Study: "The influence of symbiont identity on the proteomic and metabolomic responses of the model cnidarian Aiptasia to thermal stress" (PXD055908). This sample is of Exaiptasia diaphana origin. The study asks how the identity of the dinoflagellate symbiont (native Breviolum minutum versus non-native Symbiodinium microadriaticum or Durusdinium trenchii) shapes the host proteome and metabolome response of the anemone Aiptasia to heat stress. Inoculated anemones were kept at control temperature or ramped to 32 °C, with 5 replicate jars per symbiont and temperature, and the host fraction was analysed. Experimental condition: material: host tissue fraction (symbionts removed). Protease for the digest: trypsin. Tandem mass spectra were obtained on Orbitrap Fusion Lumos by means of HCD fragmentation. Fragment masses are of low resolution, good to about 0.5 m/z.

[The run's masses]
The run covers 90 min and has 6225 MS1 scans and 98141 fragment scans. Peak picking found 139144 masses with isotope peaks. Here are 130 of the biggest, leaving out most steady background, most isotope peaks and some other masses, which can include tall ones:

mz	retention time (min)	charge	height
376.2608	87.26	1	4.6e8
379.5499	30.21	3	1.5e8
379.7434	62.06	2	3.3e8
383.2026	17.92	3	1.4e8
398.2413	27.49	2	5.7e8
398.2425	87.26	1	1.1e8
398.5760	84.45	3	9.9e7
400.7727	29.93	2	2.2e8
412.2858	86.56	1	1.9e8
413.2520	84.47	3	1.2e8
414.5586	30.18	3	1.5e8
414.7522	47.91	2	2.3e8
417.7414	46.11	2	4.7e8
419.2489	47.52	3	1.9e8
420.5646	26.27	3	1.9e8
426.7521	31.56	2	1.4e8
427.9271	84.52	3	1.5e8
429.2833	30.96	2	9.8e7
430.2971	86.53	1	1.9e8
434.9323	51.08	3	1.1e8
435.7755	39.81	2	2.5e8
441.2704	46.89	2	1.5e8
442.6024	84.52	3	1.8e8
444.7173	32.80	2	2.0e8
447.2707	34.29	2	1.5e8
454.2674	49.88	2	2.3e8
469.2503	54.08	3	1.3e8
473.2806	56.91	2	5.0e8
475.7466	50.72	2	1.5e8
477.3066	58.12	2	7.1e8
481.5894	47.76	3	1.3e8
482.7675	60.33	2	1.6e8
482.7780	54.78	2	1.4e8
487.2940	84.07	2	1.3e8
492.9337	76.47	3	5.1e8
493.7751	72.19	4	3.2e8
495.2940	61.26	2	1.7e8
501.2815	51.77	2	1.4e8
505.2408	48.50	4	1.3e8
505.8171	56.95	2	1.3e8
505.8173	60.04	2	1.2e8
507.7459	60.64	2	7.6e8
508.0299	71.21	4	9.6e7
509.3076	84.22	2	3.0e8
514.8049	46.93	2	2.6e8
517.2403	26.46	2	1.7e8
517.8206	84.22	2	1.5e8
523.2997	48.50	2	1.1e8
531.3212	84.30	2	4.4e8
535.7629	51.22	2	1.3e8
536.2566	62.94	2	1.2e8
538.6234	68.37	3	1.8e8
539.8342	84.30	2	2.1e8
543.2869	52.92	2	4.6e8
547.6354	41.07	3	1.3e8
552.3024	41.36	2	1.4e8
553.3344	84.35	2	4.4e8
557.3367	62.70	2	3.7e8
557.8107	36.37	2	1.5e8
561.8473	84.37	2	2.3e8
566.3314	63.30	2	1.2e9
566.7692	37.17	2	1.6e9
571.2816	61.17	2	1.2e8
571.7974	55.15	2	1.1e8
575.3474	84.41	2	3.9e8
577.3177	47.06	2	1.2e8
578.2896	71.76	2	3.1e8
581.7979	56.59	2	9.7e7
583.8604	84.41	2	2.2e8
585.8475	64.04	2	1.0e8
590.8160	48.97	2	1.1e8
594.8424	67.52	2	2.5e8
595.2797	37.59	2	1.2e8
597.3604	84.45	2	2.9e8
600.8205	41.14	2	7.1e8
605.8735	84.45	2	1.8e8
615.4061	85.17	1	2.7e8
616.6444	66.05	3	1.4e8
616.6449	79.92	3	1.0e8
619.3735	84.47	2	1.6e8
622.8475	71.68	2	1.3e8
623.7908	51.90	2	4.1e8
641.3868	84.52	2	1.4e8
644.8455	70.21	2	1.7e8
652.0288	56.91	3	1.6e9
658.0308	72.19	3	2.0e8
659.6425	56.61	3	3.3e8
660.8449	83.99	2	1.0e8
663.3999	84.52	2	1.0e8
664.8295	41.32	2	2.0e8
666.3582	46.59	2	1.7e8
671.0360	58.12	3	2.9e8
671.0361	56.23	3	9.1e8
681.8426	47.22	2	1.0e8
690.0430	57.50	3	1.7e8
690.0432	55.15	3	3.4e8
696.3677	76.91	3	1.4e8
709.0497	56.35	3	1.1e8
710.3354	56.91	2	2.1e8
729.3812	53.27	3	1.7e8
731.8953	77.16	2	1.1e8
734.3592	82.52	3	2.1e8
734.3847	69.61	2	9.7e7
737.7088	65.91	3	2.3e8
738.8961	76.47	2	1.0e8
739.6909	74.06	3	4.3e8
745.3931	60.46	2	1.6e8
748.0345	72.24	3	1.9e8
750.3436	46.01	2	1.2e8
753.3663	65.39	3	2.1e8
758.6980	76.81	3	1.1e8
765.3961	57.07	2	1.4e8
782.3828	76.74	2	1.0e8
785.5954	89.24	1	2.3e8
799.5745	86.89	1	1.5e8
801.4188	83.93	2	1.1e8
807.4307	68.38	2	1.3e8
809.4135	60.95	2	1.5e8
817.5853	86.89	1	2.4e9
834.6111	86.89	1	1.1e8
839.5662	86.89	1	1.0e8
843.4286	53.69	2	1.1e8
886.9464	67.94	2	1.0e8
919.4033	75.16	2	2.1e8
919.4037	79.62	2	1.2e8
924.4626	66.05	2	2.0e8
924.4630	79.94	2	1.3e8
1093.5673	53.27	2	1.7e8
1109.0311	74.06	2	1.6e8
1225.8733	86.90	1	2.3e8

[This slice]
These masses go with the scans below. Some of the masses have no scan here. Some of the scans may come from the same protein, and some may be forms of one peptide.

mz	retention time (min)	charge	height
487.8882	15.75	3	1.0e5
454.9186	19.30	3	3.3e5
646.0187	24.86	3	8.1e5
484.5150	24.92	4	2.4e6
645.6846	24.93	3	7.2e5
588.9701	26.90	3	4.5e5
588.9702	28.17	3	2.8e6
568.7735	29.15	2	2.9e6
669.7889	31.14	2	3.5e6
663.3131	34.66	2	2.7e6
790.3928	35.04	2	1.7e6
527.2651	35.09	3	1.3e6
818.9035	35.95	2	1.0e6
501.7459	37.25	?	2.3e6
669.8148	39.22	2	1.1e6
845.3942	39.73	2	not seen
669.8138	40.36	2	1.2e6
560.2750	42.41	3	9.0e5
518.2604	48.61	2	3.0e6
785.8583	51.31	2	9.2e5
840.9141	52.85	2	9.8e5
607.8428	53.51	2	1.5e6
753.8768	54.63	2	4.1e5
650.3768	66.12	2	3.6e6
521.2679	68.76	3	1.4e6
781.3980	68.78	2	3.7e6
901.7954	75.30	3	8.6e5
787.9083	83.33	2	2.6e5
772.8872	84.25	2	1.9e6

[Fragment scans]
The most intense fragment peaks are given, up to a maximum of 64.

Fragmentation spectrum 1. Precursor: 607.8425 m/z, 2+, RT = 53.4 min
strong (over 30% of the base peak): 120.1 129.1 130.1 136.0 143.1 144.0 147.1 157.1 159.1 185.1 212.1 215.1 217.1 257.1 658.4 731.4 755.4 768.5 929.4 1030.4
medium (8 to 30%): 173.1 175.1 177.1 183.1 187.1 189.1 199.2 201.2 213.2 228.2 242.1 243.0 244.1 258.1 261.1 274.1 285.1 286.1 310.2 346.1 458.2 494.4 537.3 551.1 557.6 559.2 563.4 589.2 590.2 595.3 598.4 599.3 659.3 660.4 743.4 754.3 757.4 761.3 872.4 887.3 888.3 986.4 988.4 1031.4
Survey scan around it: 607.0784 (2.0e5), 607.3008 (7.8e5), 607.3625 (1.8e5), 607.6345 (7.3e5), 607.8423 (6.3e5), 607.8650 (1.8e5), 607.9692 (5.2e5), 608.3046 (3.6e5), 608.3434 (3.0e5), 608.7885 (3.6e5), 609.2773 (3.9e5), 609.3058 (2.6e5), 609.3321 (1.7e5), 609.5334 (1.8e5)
Match: AITGDVVNALNK, probability 99%
Marked peaks:
  129.1 y1-H2O
  147.1 y1
  157.1 a2
  185.1 b2
  243.0 y2-H2O
  261.1 y2
  286.1 b3
  458.2 b5
  559.2 y5
  658.4 y6
  757.4 y7
  872.4 y8
  929.4 y9
  1030.4 y10
  1031.4 y10 isotope

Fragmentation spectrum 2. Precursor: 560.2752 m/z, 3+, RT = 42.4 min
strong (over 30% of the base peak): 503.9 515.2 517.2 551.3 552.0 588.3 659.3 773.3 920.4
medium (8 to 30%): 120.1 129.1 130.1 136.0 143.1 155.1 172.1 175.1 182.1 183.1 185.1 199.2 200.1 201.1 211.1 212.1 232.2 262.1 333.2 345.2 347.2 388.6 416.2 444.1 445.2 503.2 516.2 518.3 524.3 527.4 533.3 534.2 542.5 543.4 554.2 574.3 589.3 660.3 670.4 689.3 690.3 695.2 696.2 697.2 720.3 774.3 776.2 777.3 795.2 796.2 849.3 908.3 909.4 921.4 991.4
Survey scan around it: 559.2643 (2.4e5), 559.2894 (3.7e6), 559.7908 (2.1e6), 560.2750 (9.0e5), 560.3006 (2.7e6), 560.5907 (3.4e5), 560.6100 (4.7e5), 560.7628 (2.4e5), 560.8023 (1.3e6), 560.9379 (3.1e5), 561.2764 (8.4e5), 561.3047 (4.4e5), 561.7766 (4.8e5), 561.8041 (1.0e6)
Match: QQDM(+15.99)LSAISDGVKDR, probability 98%
Marked peaks:
  175.1 y1
  517.2 y4
  518.3 y4 isotope
  524.3 y10++
  574.3 y5
  689.3 y6
  776.2 y7 or y14++

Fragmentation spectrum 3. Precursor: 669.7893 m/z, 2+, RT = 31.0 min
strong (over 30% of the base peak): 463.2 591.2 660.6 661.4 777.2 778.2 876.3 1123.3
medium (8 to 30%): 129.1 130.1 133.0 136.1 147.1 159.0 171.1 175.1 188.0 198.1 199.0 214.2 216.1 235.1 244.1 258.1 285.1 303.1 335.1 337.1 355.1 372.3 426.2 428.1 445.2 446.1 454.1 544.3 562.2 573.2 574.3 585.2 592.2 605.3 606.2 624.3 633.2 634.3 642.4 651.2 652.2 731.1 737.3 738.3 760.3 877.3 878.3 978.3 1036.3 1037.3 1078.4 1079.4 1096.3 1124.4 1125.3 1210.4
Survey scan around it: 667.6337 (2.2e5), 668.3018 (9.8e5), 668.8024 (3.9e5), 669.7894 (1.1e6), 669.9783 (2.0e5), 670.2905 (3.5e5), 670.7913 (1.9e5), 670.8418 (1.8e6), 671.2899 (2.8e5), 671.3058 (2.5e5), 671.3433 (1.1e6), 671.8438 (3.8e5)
Match: QSSC(+57.02)VWQQC(+57.02)R, probability 99%
Marked peaks:
  159.0 imm(W)
  175.1 y1
  188.0 a2
  198.1 b2-H2O
  216.1 b2
  285.1 b3-H2O
  303.1 b3
  335.1 y2
  445.2 y3-H2O or b4-H2O
  446.1 y3-NH3 or b4-NH3
  463.2 y3
  544.3 b5-H2O
  562.2 b5
  573.2 y4-H2O
  591.2 y4
  592.2 y4 isotope
  660.6 parent-H2O++
  731.1 b6-NH3
  760.3 y5-NH3
  777.2 y5
  778.2 y5 isotope
  876.3 y6 or b7
  1036.3 y7
  1037.3 y7 isotope
  1123.3 y8
  1124.4 y8 isotope
  1210.4 y9

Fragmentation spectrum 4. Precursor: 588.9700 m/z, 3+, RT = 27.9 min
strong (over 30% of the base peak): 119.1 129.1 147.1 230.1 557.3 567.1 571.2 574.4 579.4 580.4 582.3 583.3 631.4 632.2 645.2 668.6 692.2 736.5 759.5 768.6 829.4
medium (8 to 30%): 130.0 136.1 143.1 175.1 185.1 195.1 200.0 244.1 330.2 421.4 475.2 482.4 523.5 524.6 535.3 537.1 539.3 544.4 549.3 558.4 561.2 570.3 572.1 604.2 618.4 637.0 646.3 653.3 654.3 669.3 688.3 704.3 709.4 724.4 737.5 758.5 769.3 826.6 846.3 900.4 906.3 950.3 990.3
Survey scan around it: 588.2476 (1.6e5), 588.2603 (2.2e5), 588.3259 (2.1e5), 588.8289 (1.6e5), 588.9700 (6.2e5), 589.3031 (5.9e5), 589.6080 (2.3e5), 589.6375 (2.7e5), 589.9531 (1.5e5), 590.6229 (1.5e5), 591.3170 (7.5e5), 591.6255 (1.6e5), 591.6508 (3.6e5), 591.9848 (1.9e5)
Match: TQAQTM(+15.99)STAALAVD(+57.02)RK, probability 75%
Marked peaks:
  129.1 y1-H2O
  147.1 y1
  230.1 b2
  475.2 y3
  561.2 b11++
  574.4 y4
  618.4 y11++
  637.0 b13-H2O++
  645.2 y5
  646.3 y5 isotope
  668.6 y12++
  758.5 y6
  768.6 y14++
  829.4 y7
  900.4 y8

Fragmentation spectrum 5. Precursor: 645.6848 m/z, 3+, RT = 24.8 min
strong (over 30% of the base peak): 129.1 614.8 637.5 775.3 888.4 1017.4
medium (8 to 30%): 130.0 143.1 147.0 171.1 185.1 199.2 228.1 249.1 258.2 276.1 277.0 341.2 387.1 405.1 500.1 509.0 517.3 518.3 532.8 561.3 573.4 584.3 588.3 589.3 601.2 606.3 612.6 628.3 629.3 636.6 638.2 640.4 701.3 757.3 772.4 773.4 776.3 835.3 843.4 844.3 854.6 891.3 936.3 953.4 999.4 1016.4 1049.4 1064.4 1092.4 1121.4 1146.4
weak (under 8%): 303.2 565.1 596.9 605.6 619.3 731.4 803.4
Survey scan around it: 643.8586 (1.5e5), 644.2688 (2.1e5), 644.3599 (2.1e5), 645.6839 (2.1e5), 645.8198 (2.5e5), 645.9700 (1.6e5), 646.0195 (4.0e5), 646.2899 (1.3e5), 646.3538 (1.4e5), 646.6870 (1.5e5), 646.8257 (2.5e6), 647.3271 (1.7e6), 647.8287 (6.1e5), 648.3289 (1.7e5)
Match: VKTQAQTM(+15.99)STAALAVDRK, probability 99%
Marked peaks:
  129.1 y1-H2O
  147.0 y1
  228.1 b2
  303.2 y2
  517.3 y4
  573.4 b11-H2O++
  588.3 y5
  589.3 y5 isotope
  596.9 b17+++
  628.3 a6
  638.2 b6-H2O
  640.4 y12++
  701.3 y6
  757.3 b7
  772.4 y7
  773.4 y7 isotope
  843.4 y8
  844.3 y8 isotope
  854.6 y16++
  1092.4 b10

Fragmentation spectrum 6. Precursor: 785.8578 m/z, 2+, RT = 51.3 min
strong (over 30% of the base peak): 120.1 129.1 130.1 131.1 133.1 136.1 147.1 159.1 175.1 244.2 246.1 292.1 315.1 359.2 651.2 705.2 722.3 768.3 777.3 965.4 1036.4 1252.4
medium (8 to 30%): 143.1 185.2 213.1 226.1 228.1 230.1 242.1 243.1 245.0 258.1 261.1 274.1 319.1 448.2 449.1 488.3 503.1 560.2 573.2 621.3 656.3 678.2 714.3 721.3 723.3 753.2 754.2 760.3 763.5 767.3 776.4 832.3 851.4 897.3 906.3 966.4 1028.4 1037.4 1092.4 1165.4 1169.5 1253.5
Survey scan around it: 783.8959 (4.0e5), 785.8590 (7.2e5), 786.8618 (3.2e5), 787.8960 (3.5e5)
Match: SAC(+57.02)SEANEAYEIVK, probability 99%
Marked peaks:
  129.1 y1-H2O
  131.1 a2
  136.1 imm(Y)
  147.1 y1
  159.1 b2
  228.1 y2-H2O
  246.1 y2
  319.1 b3
  359.2 y3
  488.3 y4
  651.2 y5
  722.3 y6
  723.3 y6 isotope
  832.3 b8-NH3
  851.4 y7
  965.4 y8
  966.4 y8 isotope
  1036.4 y9
  1037.4 y9 isotope
  1165.4 y10
  1252.4 y11
  1253.5 y11 isotope

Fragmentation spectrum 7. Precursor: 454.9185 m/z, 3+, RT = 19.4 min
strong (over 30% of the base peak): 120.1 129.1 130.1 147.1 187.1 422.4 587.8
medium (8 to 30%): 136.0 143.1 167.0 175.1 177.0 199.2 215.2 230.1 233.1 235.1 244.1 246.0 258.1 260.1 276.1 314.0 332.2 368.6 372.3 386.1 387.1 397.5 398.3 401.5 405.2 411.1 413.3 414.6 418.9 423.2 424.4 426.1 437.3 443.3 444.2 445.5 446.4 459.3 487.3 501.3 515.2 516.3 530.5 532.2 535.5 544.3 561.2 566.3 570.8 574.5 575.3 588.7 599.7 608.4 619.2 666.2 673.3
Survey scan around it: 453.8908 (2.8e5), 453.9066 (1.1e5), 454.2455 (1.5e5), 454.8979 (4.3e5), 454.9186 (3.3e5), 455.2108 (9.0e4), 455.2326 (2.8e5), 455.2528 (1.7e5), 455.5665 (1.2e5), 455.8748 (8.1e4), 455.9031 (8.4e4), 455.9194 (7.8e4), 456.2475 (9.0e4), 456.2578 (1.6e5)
Match: TLFDNANKPSKK, probability 99%
Marked peaks:
  120.1 imm(F)
  129.1 y1-H2O
  147.1 y1
  187.1 a2
  215.2 b2
  459.3 y4
  501.3 y9++ or b9++

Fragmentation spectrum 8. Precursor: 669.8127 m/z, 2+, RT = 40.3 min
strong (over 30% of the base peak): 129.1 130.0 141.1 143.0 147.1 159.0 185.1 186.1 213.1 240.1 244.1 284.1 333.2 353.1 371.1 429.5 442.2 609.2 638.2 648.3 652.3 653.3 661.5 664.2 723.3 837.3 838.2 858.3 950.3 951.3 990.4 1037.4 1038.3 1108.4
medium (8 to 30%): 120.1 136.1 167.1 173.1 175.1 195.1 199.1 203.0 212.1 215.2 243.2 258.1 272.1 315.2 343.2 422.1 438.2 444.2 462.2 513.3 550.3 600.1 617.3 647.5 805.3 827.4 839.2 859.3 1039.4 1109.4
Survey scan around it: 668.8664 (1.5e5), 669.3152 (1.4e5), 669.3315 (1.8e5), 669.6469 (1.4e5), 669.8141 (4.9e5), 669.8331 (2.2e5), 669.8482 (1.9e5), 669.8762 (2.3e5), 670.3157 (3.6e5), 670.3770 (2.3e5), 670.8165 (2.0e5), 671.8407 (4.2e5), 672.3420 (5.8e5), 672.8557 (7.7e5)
Match: ETASLNNFEE(+57.02)K, probability 75%
Marked peaks:
  120.1 imm(F)
  129.1 y1-H2O
  147.1 y1
  203.0 a2
  213.1 b2-H2O
  284.1 b3-H2O
  315.2 y2-H2O
  333.2 y2
  371.1 b4-H2O
  444.2 y3-H2O
  462.2 y3
  609.2 y4
  723.3 y5
  837.3 y6
  838.2 y6 isotope
  950.3 y7
  951.3 y7 isotope
  1037.4 y8
  1038.3 y8 isotope
  1108.4 y9
  1109.4 y9 isotope

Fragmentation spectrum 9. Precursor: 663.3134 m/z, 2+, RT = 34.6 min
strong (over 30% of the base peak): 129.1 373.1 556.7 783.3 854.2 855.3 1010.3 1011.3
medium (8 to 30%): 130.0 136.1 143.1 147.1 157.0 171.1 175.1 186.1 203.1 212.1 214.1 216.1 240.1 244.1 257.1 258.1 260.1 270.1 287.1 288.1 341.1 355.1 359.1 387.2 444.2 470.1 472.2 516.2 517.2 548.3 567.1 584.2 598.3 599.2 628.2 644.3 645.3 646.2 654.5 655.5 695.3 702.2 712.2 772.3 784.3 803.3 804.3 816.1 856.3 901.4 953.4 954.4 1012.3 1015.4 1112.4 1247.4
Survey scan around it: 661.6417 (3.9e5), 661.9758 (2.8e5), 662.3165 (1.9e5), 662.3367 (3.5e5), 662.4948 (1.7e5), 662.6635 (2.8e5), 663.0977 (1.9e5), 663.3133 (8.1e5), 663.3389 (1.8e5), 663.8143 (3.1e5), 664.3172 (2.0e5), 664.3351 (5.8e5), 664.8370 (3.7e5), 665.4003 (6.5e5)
Match: SDIGVAAQNC(+57.02)YK, probability 99%
Marked peaks:
  129.1 y1-H2O
  136.1 imm(Y)
  147.1 y1
  203.1 b2
  288.1 a3
  355.1 b4-H2O
  373.1 b4
  444.2 a5
  470.1 y3
  472.2 b5
  567.1 y4-NH3
  584.2 y4
  654.5 parent-H2O++
  695.3 y5-NH3
  712.2 y5
  783.3 y6
  784.3 y6 isotope
  854.2 y7
  855.3 y7 isotope
  953.4 y8
  954.4 y8 isotope
  1010.3 y9
  1011.3 y9 isotope

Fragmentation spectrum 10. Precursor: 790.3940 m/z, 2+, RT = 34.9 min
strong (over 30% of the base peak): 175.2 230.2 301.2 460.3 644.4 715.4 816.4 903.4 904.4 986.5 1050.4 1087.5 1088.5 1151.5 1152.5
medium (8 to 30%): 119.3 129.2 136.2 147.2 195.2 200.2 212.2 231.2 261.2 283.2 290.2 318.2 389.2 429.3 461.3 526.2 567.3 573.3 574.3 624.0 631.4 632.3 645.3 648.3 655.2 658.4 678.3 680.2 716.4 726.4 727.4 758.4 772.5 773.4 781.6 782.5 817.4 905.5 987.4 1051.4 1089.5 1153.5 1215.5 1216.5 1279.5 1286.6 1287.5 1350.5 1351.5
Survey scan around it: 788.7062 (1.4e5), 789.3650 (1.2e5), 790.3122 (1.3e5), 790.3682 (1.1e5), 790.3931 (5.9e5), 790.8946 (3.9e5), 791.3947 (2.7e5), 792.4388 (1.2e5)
Match: TQAQTM(+15.99)STAALAVDR, probability 99%
Marked peaks:
  175.2 y1
  212.2 b2-H2O
  230.2 b2
  283.2 b3-H2O
  290.2 y2
  301.2 b3
  389.2 y3
  429.3 b4
  460.3 y4
  461.3 y4 isotope
  573.3 y5
  574.3 y5 isotope
  644.4 y6
  645.3 y6 isotope
  715.4 y7
  716.4 y7 isotope
  781.6 parent-H2O++
  816.4 y8
  817.4 y8 isotope
  903.4 y9
  904.4 y9 isotope
  1050.4 y10
  1051.4 y10 isotope
  1151.5 y11
  1152.5 y11 isotope
  1279.5 y12
  1350.5 y13
  1351.5 y13 isotope

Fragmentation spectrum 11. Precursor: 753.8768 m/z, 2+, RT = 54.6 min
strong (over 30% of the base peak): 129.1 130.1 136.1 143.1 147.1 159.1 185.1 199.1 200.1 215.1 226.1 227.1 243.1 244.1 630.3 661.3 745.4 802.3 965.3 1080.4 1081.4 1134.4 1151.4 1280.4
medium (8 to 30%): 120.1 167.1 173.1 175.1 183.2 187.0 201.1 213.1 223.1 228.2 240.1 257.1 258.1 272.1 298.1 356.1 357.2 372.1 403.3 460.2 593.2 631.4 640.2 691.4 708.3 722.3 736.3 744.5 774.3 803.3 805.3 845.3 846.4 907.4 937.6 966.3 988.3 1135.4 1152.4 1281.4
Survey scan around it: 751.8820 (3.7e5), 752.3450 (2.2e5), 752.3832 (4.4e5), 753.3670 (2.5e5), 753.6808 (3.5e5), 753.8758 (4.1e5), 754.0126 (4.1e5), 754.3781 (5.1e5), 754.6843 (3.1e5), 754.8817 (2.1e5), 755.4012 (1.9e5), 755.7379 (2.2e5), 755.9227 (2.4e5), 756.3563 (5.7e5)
Match: LIEADYGDGLSTPR, probability 99%
Marked peaks:
  136.1 imm(Y)
  175.1 y1
  199.1 a2
  227.1 b2
  272.1 y2
  356.1 b3
  460.2 y4
  630.3 y6
  631.4 y6 isotope
  802.3 y8
  803.3 y8 isotope
  965.3 y9
  966.3 y9 isotope
  1080.4 y10
  1081.4 y10 isotope
  1134.4 b11
  1135.4 b11 isotope
  1151.4 y11
  1152.4 y11 isotope
  1280.4 y12
  1281.4 y12 isotope

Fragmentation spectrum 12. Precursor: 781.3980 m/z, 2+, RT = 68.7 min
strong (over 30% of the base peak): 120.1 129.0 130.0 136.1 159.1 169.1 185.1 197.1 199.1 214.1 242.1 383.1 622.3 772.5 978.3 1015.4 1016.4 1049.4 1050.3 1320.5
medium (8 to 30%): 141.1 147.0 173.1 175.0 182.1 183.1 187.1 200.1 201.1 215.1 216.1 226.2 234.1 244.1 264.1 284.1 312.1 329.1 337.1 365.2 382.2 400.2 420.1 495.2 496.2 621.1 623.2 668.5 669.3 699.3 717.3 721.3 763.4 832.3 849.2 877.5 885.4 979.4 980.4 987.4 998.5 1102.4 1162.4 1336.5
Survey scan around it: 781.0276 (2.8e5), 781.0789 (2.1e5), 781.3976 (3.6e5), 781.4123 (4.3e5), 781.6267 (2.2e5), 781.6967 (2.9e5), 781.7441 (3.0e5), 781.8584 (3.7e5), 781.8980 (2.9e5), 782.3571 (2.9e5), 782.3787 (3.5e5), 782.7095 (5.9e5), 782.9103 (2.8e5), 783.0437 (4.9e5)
Match: QLSAIAEQVSDWSK, probability 99%
Marked peaks:
  129.0 y1-H2O
  147.0 y1
  159.1 imm(W)
  214.1 a2
  234.1 y2
  242.1 b2
  312.1 b3-NH3
  329.1 b3
  382.2 b4-H2O
  383.1 b4-NH3
  400.2 b4
  420.1 y3
  495.2 b5-H2O
  496.2 b5-NH3
  622.3 y5
  623.2 y5 isotope
  717.3 y13++
  721.3 y6
  772.5 parent-H2O++
  832.3 y7-NH3
  849.2 y7
  978.3 y8
  979.4 y8 isotope
  1049.4 y9
  1050.3 y9 isotope
  1162.4 y10
  1320.5 y12

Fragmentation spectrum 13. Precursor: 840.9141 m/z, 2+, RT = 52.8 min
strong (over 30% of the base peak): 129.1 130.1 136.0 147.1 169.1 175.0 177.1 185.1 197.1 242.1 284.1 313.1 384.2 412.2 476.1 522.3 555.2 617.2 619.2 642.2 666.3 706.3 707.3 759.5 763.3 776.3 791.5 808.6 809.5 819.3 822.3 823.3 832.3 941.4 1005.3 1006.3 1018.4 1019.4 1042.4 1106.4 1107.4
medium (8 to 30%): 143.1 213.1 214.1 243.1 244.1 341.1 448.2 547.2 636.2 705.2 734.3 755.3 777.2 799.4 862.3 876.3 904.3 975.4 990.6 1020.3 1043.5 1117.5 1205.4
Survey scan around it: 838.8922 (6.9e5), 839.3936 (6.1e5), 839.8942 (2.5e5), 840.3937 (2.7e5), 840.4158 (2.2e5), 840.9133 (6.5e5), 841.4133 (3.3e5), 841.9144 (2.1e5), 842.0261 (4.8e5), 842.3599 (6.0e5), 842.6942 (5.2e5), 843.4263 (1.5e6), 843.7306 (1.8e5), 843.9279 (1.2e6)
Match: VPSGAYTGEISPDM(+15.99)IK, probability 99%
Marked peaks:
  129.1 y1-H2O
  136.0 imm(Y)
  147.1 y1
  169.1 a2
  197.1 b2
  242.1 y2-H2O
  284.1 b3
  313.1 a4
  341.1 b4
  384.2 a5
  412.2 b5
  522.3 y4
  547.2 a6
  619.2 y5
  705.2 a8
  706.3 y6
  707.3 y6 isotope
  791.5 y15++
  819.3 y7
  862.3 b9
  975.4 b10
  1005.3 y9
  1006.3 y9 isotope
  1106.4 y10
  1107.4 y10 isotope

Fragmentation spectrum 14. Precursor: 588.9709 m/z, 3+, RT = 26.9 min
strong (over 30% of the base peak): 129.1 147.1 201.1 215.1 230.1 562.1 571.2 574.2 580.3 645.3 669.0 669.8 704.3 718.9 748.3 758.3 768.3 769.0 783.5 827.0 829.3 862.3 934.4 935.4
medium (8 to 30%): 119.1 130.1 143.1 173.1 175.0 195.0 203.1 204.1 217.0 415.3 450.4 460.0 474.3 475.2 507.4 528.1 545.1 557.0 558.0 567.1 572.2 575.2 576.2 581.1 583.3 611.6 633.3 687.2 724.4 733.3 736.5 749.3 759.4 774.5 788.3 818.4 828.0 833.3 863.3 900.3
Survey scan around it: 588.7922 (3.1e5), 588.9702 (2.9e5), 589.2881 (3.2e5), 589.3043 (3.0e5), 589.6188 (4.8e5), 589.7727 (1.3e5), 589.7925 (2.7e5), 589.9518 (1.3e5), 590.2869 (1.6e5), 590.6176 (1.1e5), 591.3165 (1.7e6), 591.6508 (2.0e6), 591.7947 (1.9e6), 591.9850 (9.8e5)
Relative to scan 10, this peptide measures about 185.12 Da heavier. Recurring here: that scan's b2. Shifted by that mass: that scan's y3 to 574.2 (y4 here), y4 to 645.3 (y5 here), y5 to 758.3 (y6 here), y6 to 829.3 (y7 here), y7 to 900.3 (y8 here).
Match: TQAQTM(+15.99)STAALAVD(+57.02)RK, probability 75%
Marked peaks:
  129.1 y1-H2O
  147.1 y1
  230.1 b2
  415.3 y7++
  545.1 y10++
  574.2 y4
  583.3 parent-H2O+++
  645.3 y5
  669.0 y12++
  733.3 y13++
  758.3 y6
  759.4 y6 isotope
  768.3 y14++
  829.3 y7
  900.3 y8

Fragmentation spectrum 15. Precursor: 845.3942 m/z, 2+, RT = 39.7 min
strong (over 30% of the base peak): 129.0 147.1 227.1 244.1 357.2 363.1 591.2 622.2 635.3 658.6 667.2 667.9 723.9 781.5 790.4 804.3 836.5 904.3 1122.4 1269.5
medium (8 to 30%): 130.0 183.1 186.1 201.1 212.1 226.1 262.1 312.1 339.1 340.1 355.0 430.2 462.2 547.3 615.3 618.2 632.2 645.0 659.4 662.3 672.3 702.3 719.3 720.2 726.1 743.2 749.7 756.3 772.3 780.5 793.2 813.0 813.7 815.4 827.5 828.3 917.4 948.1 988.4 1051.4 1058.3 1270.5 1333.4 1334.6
Match: QDLPNAM(+15.99)NAQEVTDK, probability 99%
Marked peaks:
  129.0 y1-H2O
  147.1 y1
  226.1 b2-H2O
  227.1 b2-NH3
  244.1 b2
  262.1 y2
  339.1 b3-H2O
  357.2 b3
  363.1 y3
  462.2 y4
  591.2 y5
  622.2 b6-NH3
  667.2 y12++
  702.3 y6-NH3
  719.3 y6
  723.9 y13++
  781.5 y14++
  790.4 y7
  836.5 parent-H2O++
  904.3 y8
  1051.4 y9
  1122.4 y10

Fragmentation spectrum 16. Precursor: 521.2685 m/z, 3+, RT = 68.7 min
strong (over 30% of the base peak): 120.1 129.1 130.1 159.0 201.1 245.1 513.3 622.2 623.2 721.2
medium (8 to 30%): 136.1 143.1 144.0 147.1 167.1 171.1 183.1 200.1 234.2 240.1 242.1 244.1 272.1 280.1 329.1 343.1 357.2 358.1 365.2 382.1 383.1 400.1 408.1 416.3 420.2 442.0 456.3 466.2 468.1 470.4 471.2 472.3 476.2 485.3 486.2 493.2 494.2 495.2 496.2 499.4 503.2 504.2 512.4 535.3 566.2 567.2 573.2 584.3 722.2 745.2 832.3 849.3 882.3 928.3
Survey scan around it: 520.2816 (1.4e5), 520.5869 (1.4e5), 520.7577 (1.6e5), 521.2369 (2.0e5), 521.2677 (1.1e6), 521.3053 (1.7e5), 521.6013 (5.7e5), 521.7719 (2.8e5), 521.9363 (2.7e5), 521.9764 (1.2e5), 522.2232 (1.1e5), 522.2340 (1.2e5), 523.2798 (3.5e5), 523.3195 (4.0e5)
Same neutral mass as scan 12, at another charge and at about the same time. The peaks in common include scan 12's b3, b4, y1, y2, y3, y5, y6 and y7.
Match: QLSAIAEQVSDWSK, probability 99%
Marked peaks:
  129.1 y1-H2O
  147.1 y1
  159.0 imm(W)
  234.2 y2
  242.1 b2
  329.1 b3
  357.2 b7++
  382.1 b4-H2O
  383.1 b4-NH3
  400.1 b4
  420.2 y3
  485.3 a5
  495.2 b5-H2O
  513.3 b5
  535.3 y4
  566.2 b6-H2O
  584.3 b6
  622.2 y5
  623.2 y5 isotope
  721.2 y6
  722.2 y6 isotope
  849.3 y7

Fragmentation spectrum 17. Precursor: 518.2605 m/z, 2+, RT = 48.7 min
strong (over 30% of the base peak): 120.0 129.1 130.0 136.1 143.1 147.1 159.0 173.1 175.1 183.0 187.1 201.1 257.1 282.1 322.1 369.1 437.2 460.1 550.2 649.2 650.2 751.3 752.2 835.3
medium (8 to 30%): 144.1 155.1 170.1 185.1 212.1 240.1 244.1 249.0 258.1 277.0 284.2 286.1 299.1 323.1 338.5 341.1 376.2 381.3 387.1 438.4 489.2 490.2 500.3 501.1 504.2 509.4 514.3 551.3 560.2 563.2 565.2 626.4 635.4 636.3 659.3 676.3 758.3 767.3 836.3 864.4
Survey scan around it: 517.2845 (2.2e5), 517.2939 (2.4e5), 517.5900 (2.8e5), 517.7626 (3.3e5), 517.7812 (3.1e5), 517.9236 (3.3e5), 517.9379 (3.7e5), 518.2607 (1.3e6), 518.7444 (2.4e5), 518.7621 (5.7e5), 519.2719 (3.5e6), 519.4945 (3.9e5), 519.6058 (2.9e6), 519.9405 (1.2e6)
Match: EAGEVIDFR, probability 99%
Marked peaks:
  120.0 imm(F)
  173.1 a2
  175.1 y1
  183.0 b2-H2O
  201.1 b2
  240.1 b3-H2O
  322.1 y2
  369.1 b4-H2O
  387.1 b4
  437.2 y3
  509.4 parent-H2O++
  550.2 y4
  551.3 y4 isotope
  649.2 y5
  650.2 y5 isotope
  835.3 y7
  836.3 y7 isotope

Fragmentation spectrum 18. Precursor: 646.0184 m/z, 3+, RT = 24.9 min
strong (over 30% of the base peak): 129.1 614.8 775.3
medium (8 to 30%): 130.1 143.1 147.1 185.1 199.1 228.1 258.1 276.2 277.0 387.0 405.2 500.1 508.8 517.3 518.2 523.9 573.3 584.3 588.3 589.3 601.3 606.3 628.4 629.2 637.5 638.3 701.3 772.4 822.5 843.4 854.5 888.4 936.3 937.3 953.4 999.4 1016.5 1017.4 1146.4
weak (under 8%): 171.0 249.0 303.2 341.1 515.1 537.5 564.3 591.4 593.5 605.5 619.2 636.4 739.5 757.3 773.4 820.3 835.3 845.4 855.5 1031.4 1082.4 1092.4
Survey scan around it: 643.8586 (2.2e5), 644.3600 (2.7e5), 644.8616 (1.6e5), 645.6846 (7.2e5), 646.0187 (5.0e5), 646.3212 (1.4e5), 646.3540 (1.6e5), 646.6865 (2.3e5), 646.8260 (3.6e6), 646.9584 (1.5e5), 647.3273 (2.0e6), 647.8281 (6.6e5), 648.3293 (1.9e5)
Match: VKTQAQTM(+15.99)STAALAVDRK picked at isotope +1, probability 99%
Marked peaks:
  129.1 y1-H2O
  147.1 y1
  228.1 b2
  303.2 y2
  517.3 y4
  573.3 b11-H2O++
  588.3 y5
  589.3 y5 isotope
  628.4 a6
  701.3 y6
  757.3 b7
  772.4 y7
  773.4 y7 isotope
  843.4 y8
  845.4 y16-H2O++
  854.5 y16++
  1031.4 y10
  1092.4 b10

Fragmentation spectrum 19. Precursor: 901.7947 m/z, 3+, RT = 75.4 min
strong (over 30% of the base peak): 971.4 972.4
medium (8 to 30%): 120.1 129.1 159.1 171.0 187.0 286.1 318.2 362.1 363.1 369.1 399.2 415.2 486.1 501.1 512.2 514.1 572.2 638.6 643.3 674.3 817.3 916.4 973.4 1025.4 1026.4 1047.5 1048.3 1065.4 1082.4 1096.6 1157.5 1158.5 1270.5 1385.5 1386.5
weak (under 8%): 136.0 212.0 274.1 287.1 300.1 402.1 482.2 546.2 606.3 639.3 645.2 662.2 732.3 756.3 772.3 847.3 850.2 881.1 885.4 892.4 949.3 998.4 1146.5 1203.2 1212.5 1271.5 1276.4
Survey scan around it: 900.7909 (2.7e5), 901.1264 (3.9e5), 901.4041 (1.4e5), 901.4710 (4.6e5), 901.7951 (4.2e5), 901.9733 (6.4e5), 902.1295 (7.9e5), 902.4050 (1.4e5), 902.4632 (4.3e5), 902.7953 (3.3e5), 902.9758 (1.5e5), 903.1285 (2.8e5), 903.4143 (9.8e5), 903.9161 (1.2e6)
Match: DAVLLVFANKQDLPNAM(+15.99)NAAEVTDK, probability 99%
Marked peaks:
  120.1 imm(F)
  129.1 y1-H2O
  159.1 a2
  187.0 b2
  286.1 b3
  399.2 b4
  512.2 b5
  638.6 y12++
  645.2 y6-NH3
  662.2 y6
  817.3 y15++
  847.3 y8
  881.1 y16++
  1048.3 y10-NH3 or b20-H2O++
  1065.4 y10
  1096.6 y20++
  1276.4 y12

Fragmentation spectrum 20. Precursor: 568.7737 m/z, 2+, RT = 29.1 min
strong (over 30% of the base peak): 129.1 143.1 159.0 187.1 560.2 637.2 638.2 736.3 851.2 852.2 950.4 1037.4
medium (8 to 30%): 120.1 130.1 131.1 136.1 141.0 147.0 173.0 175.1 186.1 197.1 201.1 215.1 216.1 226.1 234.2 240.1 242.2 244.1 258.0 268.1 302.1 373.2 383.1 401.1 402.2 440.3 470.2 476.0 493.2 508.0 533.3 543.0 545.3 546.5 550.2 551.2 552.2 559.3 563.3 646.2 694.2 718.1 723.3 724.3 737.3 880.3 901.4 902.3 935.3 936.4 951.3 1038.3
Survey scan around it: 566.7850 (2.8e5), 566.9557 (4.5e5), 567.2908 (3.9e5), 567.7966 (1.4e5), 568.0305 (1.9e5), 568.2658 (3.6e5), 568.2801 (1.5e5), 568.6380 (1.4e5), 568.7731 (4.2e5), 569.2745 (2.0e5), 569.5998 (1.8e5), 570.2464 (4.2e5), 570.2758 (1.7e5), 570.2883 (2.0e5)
Match: VSVDVSC(+57.02)NTR, probability 99%
Marked peaks:
  159.0 a2
  175.1 y1
  187.1 b2
  258.0 a3 or y2-H2O
  268.1 b3-H2O
  373.2 a4
  383.1 b4-H2O
  401.1 b4
  550.2 y4
  637.2 y5
  638.2 y5 isotope
  736.3 y6
  737.3 y6 isotope
  851.2 y7
  852.2 y7 isotope
  950.4 y8
  951.3 y8 isotope
  1037.4 y9
  1038.3 y9 isotope

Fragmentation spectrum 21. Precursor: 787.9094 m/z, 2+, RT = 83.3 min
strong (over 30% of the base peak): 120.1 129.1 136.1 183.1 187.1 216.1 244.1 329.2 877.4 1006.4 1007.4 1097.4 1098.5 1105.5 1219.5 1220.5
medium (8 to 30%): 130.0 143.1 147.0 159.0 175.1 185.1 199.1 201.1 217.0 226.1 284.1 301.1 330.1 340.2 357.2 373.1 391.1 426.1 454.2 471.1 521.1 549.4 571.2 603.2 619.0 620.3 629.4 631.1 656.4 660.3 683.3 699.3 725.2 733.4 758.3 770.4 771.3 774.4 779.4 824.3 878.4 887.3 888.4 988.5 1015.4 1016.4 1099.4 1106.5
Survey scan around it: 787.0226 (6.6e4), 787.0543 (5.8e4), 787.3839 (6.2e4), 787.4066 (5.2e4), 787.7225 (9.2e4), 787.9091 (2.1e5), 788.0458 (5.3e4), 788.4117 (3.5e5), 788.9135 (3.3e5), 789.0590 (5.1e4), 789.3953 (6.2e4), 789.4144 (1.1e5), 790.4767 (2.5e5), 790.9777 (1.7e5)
Match: ENFSPLEEANALLK, probability 99%
Marked peaks:
  120.1 imm(F)
  129.1 y1-H2O
  147.0 y1
  216.1 a2
  226.1 b2-H2O
  244.1 b2
  373.1 y3 or b3-H2O
  391.1 b3
  426.1 y4-H2O
  549.4 y10++
  629.4 y6
  660.3 a6
  758.3 y7
  887.3 y8
  1097.4 y10
  1098.5 y10 isotope

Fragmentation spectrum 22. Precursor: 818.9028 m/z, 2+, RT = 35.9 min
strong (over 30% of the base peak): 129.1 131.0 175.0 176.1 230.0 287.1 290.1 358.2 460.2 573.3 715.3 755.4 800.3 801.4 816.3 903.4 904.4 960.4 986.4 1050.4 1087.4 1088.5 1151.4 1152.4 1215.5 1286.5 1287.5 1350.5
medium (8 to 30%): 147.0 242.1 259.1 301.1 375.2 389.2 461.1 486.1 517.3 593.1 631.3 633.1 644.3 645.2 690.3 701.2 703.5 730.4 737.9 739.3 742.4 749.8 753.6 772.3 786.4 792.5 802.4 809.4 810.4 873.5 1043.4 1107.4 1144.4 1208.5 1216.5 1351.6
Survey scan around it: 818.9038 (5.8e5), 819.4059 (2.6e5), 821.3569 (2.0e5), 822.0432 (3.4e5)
Against scan 10, the neutral mass is about 57.02 Da heavier. Recurring here: that scan's y5, y6, y7, y8, y9, y10, y11 and y13. Moved by the same mass: that scan's b2 to 287.1, b4 to 486.1.
Match: (+57.02)-TQAQTM(+15.99)STAALAVDR, probability 65%
Marked peaks:
  131.0 a1
  175.0 y1
  259.1 a2
  287.1 b2
  290.1 y2
  358.2 b3 or y7++
  389.2 y3
  460.2 y4
  486.1 b4
  573.3 y5
  631.3 y12-H2O++
  644.3 y6
  715.3 y7
  816.3 y8
  903.4 y9
  904.4 y9 isotope
  1050.4 y10
  1151.4 y11
  1152.4 y11 isotope
  1350.5 y13
  1351.6 y13 isotope

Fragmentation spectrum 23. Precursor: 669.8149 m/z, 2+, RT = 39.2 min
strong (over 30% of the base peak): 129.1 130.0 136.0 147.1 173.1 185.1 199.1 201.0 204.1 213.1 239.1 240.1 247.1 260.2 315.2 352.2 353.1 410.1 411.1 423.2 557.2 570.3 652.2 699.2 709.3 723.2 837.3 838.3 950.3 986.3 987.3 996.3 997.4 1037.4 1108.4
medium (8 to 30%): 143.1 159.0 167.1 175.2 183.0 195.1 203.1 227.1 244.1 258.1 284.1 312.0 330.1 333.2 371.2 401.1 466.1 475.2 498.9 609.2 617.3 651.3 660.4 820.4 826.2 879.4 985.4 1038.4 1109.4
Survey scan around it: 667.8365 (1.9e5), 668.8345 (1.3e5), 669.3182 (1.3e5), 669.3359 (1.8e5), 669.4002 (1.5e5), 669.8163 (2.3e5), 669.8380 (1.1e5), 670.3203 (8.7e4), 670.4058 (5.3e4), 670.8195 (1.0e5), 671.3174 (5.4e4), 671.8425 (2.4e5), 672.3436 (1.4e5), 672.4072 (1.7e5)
Match: ETASLNNFEE(+57.02)K, probability 70%
Marked peaks:
  129.1 y1-H2O
  147.1 y1
  203.1 a2
  213.1 b2-H2O
  284.1 b3-H2O
  333.2 y2
  371.2 b4-H2O
  609.2 y4
  723.2 y5
  837.3 y6
  838.3 y6 isotope
  950.3 y7
  1037.4 y8
  1038.4 y8 isotope
  1108.4 y9
  1109.4 y9 isotope

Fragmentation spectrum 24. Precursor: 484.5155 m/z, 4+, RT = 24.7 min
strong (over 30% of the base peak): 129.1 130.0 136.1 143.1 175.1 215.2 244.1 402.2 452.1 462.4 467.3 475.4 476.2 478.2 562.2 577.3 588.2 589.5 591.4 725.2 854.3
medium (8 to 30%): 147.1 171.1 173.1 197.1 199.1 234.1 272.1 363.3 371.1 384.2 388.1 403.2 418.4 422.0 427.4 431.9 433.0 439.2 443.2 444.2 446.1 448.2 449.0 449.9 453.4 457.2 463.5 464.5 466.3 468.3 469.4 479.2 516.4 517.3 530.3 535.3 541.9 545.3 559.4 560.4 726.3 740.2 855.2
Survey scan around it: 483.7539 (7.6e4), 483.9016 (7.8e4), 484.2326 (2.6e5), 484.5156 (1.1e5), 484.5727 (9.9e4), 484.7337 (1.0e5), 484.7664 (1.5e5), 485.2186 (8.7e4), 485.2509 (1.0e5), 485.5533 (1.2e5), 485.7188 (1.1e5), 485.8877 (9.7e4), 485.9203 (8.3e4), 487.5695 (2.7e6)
The same neutral mass as scan 5, at another charge and at about the same time. The peaks in common include that scan's y1, y4, y5 and y16++.
Match: VKTQAQTM(+15.99)STAALAVDRK, probability 99%
Marked peaks:
  129.1 y1-H2O
  147.1 y1
  418.4 y3
  427.4 y12+++
  439.2 b4-H2O
  457.2 b4
  516.4 y10++
  517.3 y4
  588.2 y5
  740.2 y14++ or b7-NH3
  854.3 y16++

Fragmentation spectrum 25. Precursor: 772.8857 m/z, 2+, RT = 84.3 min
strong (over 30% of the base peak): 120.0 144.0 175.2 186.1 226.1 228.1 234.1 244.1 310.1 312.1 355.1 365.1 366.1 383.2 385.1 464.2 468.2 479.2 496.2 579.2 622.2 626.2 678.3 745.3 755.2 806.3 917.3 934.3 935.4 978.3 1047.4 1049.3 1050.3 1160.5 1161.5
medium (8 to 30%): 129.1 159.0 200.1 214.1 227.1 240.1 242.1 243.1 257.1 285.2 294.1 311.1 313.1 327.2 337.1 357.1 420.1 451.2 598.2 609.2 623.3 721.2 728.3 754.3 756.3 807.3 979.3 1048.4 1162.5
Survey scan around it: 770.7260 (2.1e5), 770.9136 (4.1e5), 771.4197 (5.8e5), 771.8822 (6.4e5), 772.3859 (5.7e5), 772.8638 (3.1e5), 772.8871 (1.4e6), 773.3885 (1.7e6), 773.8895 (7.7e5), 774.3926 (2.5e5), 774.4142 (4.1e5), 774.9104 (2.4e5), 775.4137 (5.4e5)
Relative to scan 12, this peptide measures about 17.02 Da lighter. Recurring here: that scan's y2, y3, y5, y6, y8 and y9. Moved by the same mass: scan 12's b3 to 312.1, b4 to 383.2.
Match: (-17.03)-QLSAIAEQVSDWSK, probability 99%
Marked peaks:
  129.1 y1-H2O
  159.0 imm(W)
  234.1 y2
  294.1 b3-H2O
  312.1 b3
  355.1 a4
  365.1 b4-H2O
  383.2 b4
  420.1 y3
  468.2 a5
  496.2 b5
  622.2 y5
  678.3 b7-H2O
  721.2 y6
  806.3 b8-H2O
  978.3 y8
  979.3 y8 isotope
  1049.3 y9
  1050.3 y9 isotope

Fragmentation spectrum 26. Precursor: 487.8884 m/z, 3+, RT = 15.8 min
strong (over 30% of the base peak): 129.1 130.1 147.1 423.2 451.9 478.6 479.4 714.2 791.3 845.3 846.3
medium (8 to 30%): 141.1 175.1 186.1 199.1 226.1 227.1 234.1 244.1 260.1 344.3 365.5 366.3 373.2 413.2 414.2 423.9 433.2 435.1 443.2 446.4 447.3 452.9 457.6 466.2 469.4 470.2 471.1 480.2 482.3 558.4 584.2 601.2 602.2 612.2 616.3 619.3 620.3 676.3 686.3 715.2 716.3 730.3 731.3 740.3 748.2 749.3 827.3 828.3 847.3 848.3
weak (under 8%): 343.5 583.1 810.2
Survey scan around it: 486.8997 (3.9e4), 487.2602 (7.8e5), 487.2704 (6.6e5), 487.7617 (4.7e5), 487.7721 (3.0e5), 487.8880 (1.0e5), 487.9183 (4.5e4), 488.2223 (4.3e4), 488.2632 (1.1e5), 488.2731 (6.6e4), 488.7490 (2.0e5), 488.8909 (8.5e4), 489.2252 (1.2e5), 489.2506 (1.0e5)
Match: unassigned

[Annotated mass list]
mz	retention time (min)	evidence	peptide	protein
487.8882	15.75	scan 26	unassigned	-
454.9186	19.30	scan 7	TLFDNANKPSKK	Peroxidase (A0A913YD78)
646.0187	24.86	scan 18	VKTQAQTM(+15.99)STAALAVDRK picked at isotope +1	Uncharacterized protein (A0A913X7D0)
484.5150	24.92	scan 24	VKTQAQTM(+15.99)STAALAVDRK	Uncharacterized protein (A0A913X7D0)
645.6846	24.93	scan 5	VKTQAQTM(+15.99)STAALAVDRK	Uncharacterized protein (A0A913X7D0)
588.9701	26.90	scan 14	TQAQTM(+15.99)STAALAVD(+57.02)RK (uncertain)	Uncharacterized protein (A0A913X7D0), if the peptide is right
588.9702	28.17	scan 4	TQAQTM(+15.99)STAALAVD(+57.02)RK (uncertain)	Uncharacterized protein (A0A913X7D0), if the peptide is right
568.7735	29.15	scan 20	VSVDVSC(+57.02)NTR	Triosephosphate isomerase (A0A913Y7B0)
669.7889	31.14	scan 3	QSSC(+57.02)VWQQC(+57.02)R	Uncharacterized protein (A0A913X7D0)
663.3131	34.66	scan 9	SDIGVAAQNC(+57.02)YK	Triosephosphate isomerase (A0A913Y7B0)
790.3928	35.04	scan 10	TQAQTM(+15.99)STAALAVDR	Uncharacterized protein (A0A913X7D0)
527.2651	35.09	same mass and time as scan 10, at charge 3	TQAQTM(+15.99)STAALAVDR	Uncharacterized protein (A0A913X7D0)
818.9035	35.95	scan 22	(+57.02)-TQAQTM(+15.99)STAALAVDR (uncertain)	Uncharacterized protein (A0A913X7D0), if the peptide is right
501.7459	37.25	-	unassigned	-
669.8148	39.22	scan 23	ETASLNNFEE(+57.02)K (uncertain)	Uncharacterized protein (A0A913X7D0), if the peptide is right
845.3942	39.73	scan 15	QDLPNAM(+15.99)NAQEVTDK	a variant or close relative of ADP-ribosylation factor (A0A913YBS4)
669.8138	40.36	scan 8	ETASLNNFEE(+57.02)K (uncertain)	Uncharacterized protein (A0A913X7D0), if the peptide is right
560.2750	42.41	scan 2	QQDM(+15.99)LSAISDGVKDR	Uncharacterized protein (A0A913X7D0)
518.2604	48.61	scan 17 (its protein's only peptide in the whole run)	EAGEVIDFR	RRM domain-containing protein (A0A913XWN3) (rests on one peptide)
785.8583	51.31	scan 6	SAC(+57.02)SEANEAYEIVK	Uncharacterized protein (A0A913YIZ9)
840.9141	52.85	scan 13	VPSGAYTGEISPDM(+15.99)IK	Triosephosphate isomerase (A0A913Y7B0)
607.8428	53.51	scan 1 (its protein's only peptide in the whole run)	AITGDVVNALNK	LIM domain-containing protein (A0A913XIK3) (rests on one peptide)
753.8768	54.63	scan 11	LIEADYGDGLSTPR	Peroxidase (A0A913YD78)
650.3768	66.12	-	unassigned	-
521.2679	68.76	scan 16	QLSAIAEQVSDWSK	Triosephosphate isomerase (A0A913Y7B0)
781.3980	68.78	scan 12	QLSAIAEQVSDWSK	Triosephosphate isomerase (A0A913Y7B0)
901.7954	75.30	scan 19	DAVLLVFANKQDLPNAM(+15.99)NAAEVTDK	ADP-ribosylation factor (A0A913YBS4)
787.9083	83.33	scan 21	ENFSPLEEANALLK	Uncharacterized protein (A0A913YIZ9)
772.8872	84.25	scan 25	(-17.03)-QLSAIAEQVSDWSK	Triosephosphate isomerase (A0A913Y7B0)

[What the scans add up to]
- Scans 2, 3, 5, 10, 18 and 24: 4 peptides of Uncharacterized protein (A0A913X7D0). These scans cover residues 85-102, 119-128 and 134-148 of its 221 residues. Scans 4, 8, 14, 22 and 23 may belong here too.
- Scans 6 and 21: 2 peptides of Uncharacterized protein (A0A913YIZ9). These scans cover residues 2114-2127 and 2554-2567 of its 4286 residues.
- Scans 7 and 11: 2 peptides of Peroxidase (A0A913YD78). These scans cover residues 259-272 and 289-300 of its 794 residues.
- Scans 9, 12, 13, 16, 20 and 25: 4 peptides of Triosephosphate isomerase (A0A913Y7B0). These scans cover residues 56-83, 145-158 and 195-204 of its 247 residues.
- Scans 15 and 19: 2 peptides of ADP-ribosylation factor (A0A913YBS4) or of its close relatives.